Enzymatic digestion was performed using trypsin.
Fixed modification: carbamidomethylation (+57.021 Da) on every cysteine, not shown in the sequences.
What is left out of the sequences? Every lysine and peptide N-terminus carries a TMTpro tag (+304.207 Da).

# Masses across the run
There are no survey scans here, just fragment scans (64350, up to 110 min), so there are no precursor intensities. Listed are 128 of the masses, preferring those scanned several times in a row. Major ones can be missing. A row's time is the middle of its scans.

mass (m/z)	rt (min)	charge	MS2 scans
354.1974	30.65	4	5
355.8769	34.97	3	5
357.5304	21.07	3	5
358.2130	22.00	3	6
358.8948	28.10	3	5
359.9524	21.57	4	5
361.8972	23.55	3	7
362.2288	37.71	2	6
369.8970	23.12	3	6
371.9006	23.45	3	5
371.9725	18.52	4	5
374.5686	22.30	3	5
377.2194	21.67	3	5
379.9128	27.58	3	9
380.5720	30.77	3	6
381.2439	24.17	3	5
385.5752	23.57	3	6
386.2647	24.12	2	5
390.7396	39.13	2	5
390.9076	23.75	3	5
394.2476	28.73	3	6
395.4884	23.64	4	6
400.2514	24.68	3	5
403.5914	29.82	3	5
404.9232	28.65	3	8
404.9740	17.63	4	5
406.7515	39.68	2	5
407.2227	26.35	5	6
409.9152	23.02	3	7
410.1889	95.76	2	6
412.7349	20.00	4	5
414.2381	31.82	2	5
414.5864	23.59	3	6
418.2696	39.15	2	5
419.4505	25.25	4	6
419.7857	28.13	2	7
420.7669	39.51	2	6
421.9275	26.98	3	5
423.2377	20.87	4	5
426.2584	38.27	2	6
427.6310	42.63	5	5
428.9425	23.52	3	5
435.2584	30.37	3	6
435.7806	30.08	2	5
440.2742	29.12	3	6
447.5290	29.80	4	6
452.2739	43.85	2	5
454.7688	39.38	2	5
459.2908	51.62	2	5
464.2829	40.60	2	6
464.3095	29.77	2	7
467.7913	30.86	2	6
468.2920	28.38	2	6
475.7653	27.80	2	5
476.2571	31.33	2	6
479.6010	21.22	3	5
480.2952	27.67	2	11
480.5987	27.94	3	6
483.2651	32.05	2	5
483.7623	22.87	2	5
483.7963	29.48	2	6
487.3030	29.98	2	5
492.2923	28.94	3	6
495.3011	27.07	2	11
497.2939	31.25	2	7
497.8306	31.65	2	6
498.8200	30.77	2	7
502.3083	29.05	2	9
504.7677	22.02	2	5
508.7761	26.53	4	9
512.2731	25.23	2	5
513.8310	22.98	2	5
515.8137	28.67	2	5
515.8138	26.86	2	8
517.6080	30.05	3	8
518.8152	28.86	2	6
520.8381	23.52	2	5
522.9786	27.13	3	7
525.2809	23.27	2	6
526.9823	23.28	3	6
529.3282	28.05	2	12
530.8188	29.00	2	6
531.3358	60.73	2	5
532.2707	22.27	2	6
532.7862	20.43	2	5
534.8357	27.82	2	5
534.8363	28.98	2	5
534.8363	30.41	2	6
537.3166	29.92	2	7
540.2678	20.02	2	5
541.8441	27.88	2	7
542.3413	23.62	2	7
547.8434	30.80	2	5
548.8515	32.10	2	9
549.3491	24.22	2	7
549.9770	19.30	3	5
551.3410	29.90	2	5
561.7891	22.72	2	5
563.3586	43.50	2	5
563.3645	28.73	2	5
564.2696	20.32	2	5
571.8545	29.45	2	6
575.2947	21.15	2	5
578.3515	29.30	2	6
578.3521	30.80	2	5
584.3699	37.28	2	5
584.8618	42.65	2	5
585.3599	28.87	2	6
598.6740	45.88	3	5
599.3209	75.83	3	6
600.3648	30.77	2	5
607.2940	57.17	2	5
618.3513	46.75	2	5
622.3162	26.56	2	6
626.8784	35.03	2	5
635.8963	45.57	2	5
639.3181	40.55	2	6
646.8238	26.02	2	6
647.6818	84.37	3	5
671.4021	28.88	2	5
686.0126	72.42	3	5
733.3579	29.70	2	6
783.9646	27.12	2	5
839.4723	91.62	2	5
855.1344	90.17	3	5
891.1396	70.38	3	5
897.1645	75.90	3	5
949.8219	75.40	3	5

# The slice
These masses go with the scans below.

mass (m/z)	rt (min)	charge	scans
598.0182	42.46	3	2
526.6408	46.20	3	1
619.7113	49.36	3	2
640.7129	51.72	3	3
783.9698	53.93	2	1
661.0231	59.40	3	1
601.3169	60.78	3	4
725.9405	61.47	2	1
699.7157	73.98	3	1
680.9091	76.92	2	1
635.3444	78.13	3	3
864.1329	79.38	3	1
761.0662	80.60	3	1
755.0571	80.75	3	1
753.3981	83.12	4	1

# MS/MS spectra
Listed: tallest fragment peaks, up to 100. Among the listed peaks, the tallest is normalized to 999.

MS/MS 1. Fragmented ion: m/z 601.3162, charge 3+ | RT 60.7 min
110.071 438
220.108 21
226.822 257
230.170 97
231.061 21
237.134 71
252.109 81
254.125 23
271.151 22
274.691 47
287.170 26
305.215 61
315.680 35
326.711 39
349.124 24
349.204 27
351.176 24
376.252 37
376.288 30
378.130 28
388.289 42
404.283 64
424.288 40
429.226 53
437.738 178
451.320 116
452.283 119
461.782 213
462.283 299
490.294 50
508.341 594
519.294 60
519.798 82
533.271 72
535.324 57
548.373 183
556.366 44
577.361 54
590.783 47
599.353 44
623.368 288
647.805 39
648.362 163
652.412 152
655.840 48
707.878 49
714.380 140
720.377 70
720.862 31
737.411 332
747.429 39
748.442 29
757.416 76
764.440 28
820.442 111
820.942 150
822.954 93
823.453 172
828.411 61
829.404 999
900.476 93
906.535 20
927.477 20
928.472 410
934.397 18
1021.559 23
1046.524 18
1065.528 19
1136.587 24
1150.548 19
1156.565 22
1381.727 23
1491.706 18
Explained peaks:
imm(H): 110.071
int(DD): 231.061
int(VH): 237.134
int(HN): 252.109
tag ion: 305.215
int(VHN): 351.176
int(FDD): 378.130
a1: 424.288
y5-NH3++: 429.226
y5++: 437.738
y1: 451.320
b1: 452.283
y2: 508.341
b6++: 533.271
b2: 599.353
y3: 623.368
b8++: 647.805
b3: 714.380
y4-NH3: 720.377
y4: 737.411
b4: 829.404
a5: 900.476
b5: 928.472
b6: 1065.528
Candidates, best first:
1. FFDDVHNN(deam)GK - 99%

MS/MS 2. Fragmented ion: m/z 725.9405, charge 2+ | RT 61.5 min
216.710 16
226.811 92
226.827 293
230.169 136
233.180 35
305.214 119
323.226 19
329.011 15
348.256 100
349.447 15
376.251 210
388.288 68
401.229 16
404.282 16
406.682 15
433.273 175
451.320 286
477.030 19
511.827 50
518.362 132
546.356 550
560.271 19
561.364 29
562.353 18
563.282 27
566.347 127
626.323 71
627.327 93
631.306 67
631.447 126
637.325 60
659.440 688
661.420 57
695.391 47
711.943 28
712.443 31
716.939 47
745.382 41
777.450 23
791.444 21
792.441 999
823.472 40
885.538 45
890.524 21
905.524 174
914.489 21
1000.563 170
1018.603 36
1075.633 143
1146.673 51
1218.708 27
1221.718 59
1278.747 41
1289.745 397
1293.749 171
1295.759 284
Explained peaks:
tag ion: 305.214
a1: 348.256
b1: 376.251
b2: 433.273
y1: 451.320
a3: 518.362
b3: 546.356
y2: 566.347
a4: 631.447
b4: 659.440
y3: 695.391
prec-H2O++: 716.939
y4: 792.441
b6: 885.538
y5: 905.524
b7: 1000.563
y6: 1018.603
y7: 1075.633
Candidates, best first:
1. AGLLPEDK - 99%

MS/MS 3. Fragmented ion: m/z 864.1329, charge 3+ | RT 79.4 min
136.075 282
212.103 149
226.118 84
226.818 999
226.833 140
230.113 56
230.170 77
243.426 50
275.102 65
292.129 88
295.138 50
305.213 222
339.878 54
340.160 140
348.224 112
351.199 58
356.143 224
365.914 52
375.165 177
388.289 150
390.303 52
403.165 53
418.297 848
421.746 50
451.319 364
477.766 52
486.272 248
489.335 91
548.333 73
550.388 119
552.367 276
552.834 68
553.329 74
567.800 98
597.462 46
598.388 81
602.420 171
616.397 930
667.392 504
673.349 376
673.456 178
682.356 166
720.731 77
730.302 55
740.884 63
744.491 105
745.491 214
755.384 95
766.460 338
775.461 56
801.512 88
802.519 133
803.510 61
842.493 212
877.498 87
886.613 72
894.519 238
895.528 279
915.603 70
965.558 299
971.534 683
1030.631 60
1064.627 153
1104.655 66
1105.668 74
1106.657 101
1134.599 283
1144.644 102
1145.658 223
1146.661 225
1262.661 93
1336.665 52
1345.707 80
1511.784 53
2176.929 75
Explained peaks:
imm(Y): 136.075
int(QT-H2O): 212.103
int(QT): 230.113
int(YQ): 292.129
tag ion: 305.213
int(PEE): 356.143
a1: 390.303
b1: 418.297
int(DK): 548.333
y2: 552.367
b3-H2O: 598.388
b3: 616.397
y3: 667.392
y4: 766.460
int(QVDK): 775.461
b5: 842.493
y5-NH3: 877.498
y5: 894.519
y6: 965.558
b6: 971.534
y7: 1064.627
b7: 1134.599
b8: 1262.661
Candidates, best first:
1. LPTPEEYQTYVAQVDKT - 99%

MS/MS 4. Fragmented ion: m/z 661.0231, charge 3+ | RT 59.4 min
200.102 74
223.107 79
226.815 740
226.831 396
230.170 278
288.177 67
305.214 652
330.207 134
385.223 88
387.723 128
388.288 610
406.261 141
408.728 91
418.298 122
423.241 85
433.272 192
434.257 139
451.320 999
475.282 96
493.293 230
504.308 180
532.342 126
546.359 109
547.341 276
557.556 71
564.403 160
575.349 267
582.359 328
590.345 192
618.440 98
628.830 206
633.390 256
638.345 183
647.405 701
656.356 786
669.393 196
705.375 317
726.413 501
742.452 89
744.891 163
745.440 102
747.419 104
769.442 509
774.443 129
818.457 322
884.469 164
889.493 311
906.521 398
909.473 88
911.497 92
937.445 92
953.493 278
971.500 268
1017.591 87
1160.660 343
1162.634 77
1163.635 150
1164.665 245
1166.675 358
Explained peaks:
tag ion: 305.214
b1: 406.261
y1: 451.320
b2-H2O: 475.282
b2: 493.293
y2: 582.359
b3-H2O: 638.345
b3: 656.356
y3: 669.393
y4: 726.413
y11++: 744.891
b4: 769.442
b5: 884.469
y6: 911.497
b6-H2O: 953.493
b6: 971.500
Candidates, best first:
1. TSYIN(deam)SVNAGSMK - 99%

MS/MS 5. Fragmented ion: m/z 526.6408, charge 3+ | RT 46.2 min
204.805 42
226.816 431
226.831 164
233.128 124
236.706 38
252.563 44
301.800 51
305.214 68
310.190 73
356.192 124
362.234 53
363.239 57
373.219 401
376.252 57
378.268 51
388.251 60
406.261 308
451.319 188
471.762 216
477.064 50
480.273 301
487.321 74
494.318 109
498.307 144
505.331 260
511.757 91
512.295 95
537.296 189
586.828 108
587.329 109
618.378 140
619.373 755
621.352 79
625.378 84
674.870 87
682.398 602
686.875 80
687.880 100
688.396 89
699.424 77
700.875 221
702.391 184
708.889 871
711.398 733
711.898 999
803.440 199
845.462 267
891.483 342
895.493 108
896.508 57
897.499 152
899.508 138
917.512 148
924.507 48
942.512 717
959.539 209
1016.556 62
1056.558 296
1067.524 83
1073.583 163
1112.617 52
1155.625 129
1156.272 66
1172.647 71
Explained peaks:
tag ion: 305.214
y3-NH3: 356.192
y3: 373.219
a1: 378.268
b1: 406.261
y8-NH3++: 471.762
y8++: 480.273
b2-H2O: 487.321
b2: 505.331
y4-NH3: 512.295
y9++: 537.296
y10++: 586.828
int(PYGIR): 587.329
b3: 619.373
y5-NH3: 625.378
y6-NH3: 682.398
y6: 699.424
y7-NH3: 845.462
y8-NH3: 942.512
y8: 959.539
y9-NH3: 1056.558
y9: 1073.583
y10-NH3: 1155.625
y10: 1172.647
Candidates, best first:
1. TVNPYGIRPTR - 99%

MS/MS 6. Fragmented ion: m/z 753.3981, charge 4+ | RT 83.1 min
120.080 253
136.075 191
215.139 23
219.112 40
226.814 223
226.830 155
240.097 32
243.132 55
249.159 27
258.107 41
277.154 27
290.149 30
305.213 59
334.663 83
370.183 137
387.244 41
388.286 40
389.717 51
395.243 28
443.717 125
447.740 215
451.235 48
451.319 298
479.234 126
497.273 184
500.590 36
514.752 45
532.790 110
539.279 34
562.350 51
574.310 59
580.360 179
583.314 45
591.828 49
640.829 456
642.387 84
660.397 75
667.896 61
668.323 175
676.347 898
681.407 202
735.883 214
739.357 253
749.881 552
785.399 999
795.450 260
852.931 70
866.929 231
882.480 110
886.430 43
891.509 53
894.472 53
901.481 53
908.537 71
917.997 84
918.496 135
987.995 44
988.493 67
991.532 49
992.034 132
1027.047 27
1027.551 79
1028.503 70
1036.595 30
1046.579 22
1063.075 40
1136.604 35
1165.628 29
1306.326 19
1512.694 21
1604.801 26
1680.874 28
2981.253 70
Explained peaks:
imm(F): 120.080
imm(Y): 136.075
int(LE-CO): 215.139
int(AF): 219.112
int(EQ-H2O): 240.097
int(LE): 243.132
int(YL-CO): 249.159
int(EQ): 258.107
int(YL): 277.154
int(AFA): 290.149
tag ion: 305.213
y4-NH3++: 389.717
b5++: 447.740
b10+++: 451.235
y1: 451.319
b6++: 497.273
b7++: 532.790
y2-H2O: 562.350
b8-H2O++: 574.310
y2: 580.360
b8++: 583.314
b9++: 640.829
b3: 642.387
b10++: 676.347
y3: 681.407
b11++: 749.881
b12++: 785.399
y4: 795.450
b13++: 866.929
y5-NH3: 891.509
b5: 894.472
y5: 908.537
b15++: 987.995
b15++ 13C: 988.493
y6: 1036.595
b8: 1165.628
Candidates, best first:
1. TVHHDVATDAFAYLEQLNTEK - 99%

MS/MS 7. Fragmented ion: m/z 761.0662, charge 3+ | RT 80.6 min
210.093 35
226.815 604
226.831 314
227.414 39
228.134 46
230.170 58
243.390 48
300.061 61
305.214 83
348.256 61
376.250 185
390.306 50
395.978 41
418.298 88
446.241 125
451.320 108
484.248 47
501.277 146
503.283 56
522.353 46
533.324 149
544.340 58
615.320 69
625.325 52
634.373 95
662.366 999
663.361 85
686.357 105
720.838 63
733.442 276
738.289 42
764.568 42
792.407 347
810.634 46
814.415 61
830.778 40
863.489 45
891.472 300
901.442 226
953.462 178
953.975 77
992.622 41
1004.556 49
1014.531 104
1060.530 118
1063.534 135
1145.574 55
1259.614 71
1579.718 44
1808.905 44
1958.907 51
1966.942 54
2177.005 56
Explained peaks:
tag ion: 305.214
a1: 348.256
b1: 376.250
y4-NH3: 484.248
y4: 501.277
y5: 615.320
b4: 663.361
y6: 686.357
b5: 792.407
y7: 814.415
b6: 891.472
y8: 901.442
b7: 1004.556
y9: 1014.531
Candidates, best first:
1. AASEEVINM(ox)LSQANPQTR picked at isotope +2 - 90%

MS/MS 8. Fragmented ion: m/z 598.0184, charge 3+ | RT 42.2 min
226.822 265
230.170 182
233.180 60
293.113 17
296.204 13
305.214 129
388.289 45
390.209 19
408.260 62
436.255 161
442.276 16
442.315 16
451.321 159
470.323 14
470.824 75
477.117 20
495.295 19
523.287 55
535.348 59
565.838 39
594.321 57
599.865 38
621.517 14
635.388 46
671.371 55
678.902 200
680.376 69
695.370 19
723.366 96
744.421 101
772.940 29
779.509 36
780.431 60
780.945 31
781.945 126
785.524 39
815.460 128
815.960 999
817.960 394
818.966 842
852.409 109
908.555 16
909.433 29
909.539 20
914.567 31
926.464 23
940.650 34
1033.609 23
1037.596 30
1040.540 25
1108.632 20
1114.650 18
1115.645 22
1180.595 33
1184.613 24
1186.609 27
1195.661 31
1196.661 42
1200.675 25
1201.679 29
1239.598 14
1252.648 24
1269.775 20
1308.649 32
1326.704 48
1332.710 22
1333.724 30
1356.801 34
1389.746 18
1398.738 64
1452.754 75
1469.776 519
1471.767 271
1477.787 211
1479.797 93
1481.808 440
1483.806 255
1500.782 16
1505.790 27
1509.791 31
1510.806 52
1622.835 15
Explained peaks:
tag ion: 305.214
a1: 408.260
b1: 436.255
y2++: 442.315
y1: 451.321
y3++: 470.824
a2: 495.295
b2: 523.287
y4++: 535.348
b3: 594.321
y5++: 599.865
y6++: 635.388
b7++: 671.371
y7++: 678.902
a4: 695.370
b4: 723.366
b5: 852.409
b6: 909.433
y3: 940.650
y6: 1269.775
y7: 1356.801
Candidates, best first:
1. MSAEEGKK - 99%

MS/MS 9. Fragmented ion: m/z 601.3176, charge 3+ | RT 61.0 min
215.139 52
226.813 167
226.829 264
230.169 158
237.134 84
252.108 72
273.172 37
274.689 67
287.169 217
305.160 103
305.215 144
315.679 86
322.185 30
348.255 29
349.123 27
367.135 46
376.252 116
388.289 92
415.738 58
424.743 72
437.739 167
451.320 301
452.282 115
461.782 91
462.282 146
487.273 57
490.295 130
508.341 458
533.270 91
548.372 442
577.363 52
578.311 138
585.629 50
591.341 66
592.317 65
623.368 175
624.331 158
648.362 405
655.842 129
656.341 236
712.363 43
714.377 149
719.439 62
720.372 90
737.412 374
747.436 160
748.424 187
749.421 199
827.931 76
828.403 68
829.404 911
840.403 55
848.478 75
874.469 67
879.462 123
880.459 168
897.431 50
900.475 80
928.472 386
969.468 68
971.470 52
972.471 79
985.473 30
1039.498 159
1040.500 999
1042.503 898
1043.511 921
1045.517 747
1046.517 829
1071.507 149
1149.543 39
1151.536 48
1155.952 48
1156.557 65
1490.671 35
The same precursor as scan 1 and at about the same time. Recurring here: that scan's b4, b5, b6++, y1, y2, y3, y4 and y5++.
Explained peaks:
tag ion: 305.215
int(HNN(deam)): 367.135
y5++: 437.739
y1: 451.320
b1: 452.282
y6++: 487.273
y2: 508.341
b6++: 533.270
y3: 623.368
b3: 714.377
y4: 737.412
b4: 829.404
y5: 874.469
a5: 900.475
b5: 928.472
Candidates, best first:
1. FFDDVHNN(deam)GK - 99%

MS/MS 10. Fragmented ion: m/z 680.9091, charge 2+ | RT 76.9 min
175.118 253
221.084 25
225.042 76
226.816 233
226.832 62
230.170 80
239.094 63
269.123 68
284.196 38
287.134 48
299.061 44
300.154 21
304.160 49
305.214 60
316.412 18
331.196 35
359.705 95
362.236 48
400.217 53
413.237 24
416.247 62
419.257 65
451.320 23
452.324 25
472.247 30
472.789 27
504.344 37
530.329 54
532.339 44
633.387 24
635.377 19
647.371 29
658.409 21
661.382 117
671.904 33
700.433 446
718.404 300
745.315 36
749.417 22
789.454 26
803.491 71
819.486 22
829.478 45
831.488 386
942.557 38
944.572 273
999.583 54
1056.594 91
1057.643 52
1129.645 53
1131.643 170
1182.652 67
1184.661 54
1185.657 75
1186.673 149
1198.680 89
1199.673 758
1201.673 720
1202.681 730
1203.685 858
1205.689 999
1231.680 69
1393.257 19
Explained peaks:
y1: 175.118
int(GLL): 284.196
y2-NH3: 287.134
int(GLE): 300.154
y2: 304.160
tag ion: 305.214
b1: 362.236
y3-NH3: 400.217
int(LEGL): 413.237
b2: 419.257
a3: 504.344
y4: 530.329
b3: 532.339
a4: 633.387
b4: 661.382
prec-H2O++: 671.904
y6: 700.433
b5: 718.404
a6: 803.491
y7: 829.478
b6: 831.488
y8: 942.557
b7: 944.572
y9: 999.583
Candidates, best first:
1. GGLEGLLIER - 99%

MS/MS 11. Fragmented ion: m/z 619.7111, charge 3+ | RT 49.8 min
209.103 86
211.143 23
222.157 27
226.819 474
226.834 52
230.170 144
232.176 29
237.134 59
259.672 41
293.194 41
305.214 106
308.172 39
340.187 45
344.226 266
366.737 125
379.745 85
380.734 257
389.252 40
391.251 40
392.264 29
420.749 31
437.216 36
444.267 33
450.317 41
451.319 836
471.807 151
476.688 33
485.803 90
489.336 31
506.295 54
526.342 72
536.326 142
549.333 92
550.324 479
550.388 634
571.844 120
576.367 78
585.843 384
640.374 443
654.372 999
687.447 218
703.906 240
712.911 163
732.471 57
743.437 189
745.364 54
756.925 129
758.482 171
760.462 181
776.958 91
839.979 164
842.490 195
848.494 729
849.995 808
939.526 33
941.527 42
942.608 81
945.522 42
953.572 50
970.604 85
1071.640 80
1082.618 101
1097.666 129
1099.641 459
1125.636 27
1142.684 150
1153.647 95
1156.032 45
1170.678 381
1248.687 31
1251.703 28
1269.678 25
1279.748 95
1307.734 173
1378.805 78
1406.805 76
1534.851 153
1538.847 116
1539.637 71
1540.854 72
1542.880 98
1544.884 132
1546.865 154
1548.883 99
Explained peaks:
int(AH): 209.103
int(PI): 211.143
int(HV): 237.134
b2++: 259.672
tag ion: 305.214
int(AHV): 308.172
int(LEP): 340.187
y3++: 344.226
y4++: 379.745
b4++: 380.734
b5-NH3++: 420.749
int(EAHV): 437.216
y5++: 444.267
y1: 451.319
b6++: 485.803
y7++: 549.333
b7++: 550.324
y2: 550.388
b8++: 585.843
b9++: 654.372
y3: 687.447
b10++: 703.906
a4: 732.471
b4-NH3: 743.437
y4: 758.482
b4: 760.462
a6: 942.608
b6-NH3: 953.572
b6: 970.604
a7: 1071.640
b7-NH3: 1082.618
y7: 1097.666
b7: 1099.641
a8: 1142.684
b8-NH3: 1153.647
b8: 1170.678
a9: 1279.748
b9: 1307.734
a10: 1378.805
b10: 1406.805
Candidates, best first:
1. GRLEPIEAHVK - 99%

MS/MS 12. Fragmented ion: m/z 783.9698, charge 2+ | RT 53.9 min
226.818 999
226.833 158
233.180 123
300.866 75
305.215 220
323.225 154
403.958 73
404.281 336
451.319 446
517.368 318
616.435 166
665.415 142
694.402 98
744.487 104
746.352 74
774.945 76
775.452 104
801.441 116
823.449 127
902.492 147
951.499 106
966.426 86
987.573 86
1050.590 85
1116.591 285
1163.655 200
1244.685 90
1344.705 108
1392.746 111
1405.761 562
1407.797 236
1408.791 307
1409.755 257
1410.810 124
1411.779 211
Explained peaks:
tag ion: 305.215
b1: 404.281
y1: 451.319
b2: 517.368
b3: 616.435
y3: 694.402
b4: 744.487
prec-NH3++: 775.452
y4: 823.449
y5: 951.499
b6: 987.573
y6: 1050.590
y7: 1163.655
Candidates, best first:
1. VLVQENEK - 99%

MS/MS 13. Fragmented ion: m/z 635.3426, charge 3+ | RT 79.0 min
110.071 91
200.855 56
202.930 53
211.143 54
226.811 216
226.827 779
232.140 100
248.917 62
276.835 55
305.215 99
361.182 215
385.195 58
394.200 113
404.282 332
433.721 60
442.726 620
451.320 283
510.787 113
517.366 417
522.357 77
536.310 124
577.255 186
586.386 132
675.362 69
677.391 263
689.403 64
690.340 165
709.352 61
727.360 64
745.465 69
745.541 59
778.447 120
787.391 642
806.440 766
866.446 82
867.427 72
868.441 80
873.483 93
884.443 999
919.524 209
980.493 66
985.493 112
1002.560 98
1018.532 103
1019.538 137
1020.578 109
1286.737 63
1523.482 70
Explained peaks:
int(PL): 211.143
y2: 232.140
tag ion: 305.215
y3: 361.182
y7-H2O++: 385.195
y7++: 394.200
b1: 404.282
y8-H2O++: 433.721
y8++: 442.726
b2: 517.366
y5: 577.255
b3: 677.391
y6: 690.340
a4: 778.447
y7: 787.391
b4: 806.440
y8: 884.443
b5: 919.524
y9: 985.493
b6-H2O: 1002.560
b6: 1020.578
Candidates, best first:
1. VLCELTPPLTDEGR - 99%

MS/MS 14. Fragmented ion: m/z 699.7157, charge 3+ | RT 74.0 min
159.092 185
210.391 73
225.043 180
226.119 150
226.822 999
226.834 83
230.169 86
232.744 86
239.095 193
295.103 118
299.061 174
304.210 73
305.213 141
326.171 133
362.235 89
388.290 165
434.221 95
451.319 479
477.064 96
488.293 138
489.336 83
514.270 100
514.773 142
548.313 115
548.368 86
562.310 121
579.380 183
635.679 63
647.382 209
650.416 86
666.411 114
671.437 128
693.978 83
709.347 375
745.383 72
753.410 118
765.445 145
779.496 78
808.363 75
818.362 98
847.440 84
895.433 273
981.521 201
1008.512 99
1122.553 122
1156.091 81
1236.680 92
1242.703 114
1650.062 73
Explained peaks:
imm(W): 159.092
tag ion: 305.213
int(PLD): 326.171
y1: 451.319
y6++: 488.293
b2: 562.310
y2: 579.380
y3: 650.416
b3: 709.347
y4: 765.445
b4: 895.433
b5: 1008.512
b6: 1122.553
Candidates, best first:
1. QEM(ox)WINPLDAQK - 99%

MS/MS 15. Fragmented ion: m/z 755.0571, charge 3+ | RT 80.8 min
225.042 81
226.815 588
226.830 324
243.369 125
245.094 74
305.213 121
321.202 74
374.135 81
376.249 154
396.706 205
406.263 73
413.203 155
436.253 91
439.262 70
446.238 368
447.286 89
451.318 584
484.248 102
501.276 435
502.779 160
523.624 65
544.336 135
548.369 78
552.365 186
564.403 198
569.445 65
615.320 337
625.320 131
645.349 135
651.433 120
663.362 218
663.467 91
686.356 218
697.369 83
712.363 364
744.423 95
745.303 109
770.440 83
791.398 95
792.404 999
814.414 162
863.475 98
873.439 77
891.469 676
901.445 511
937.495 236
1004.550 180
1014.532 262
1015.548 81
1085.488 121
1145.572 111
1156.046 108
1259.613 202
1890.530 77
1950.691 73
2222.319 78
Explained peaks:
tag ion: 305.213
b1: 376.249
b2: 447.286
y4-NH3: 484.248
y4: 501.276
y5: 615.320
b4-H2O: 645.349
b4: 663.362
y6: 686.356
b5: 792.404
y7: 814.414
a6: 863.475
b6: 891.469
y8: 901.445
b7: 1004.550
y9: 1014.532
y10: 1145.572
y11: 1259.613
Candidates, best first:
1. AASEEVINMLSQANPQTR - 99%

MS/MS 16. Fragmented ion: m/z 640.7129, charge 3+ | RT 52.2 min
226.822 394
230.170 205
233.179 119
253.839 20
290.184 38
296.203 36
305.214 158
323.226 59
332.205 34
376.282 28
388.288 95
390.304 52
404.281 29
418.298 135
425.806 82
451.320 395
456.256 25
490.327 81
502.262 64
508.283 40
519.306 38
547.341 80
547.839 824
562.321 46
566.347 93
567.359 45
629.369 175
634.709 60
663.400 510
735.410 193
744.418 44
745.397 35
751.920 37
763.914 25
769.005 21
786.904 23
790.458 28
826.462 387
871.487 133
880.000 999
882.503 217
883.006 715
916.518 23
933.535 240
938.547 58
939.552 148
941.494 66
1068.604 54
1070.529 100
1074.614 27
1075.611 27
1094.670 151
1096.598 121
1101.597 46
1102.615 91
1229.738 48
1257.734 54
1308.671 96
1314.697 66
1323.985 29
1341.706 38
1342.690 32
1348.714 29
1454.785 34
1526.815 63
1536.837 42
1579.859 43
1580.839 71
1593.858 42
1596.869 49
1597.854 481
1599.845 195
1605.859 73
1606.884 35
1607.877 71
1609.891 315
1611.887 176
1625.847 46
Explained peaks:
tag ion: 305.214
y3++: 332.205
a1: 390.304
b1: 418.298
b2++: 425.806
y1: 451.320
b3++: 490.327
b4++: 547.839
y2: 566.347
b5++: 629.369
prec-H2O+++: 634.709
y3: 663.400
b7++: 735.410
y7++: 751.920
y4: 826.462
y5: 941.494
y6: 1070.529
b4: 1094.670
a5: 1229.738
b5: 1257.734
Candidates, best first:
1. LKEDYPDK - 99%

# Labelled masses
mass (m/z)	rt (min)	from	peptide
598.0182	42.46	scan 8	MSAEEGKK
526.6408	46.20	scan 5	TVNPYGIRPTR
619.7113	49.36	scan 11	GRLEPIEAHVK
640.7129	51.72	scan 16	LKEDYPDK
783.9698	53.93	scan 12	VLVQENEK
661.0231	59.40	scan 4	TSYIN(deam)SVNAGSMK
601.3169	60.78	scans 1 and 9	FFDDVHNN(deam)GK
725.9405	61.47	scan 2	AGLLPEDK
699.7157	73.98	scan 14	QEM(ox)WINPLDAQK
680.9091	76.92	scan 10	GGLEGLLIER
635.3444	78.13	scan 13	VLCELTPPLTDEGR
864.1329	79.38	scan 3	LPTPEEYQTYVAQVDKT
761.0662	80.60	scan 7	AASEEVINM(ox)LSQANPQTR picked at isotope +2
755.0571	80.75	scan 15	AASEEVINMLSQANPQTR
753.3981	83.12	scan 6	TVHHDVATDAFAYLEQLNTEK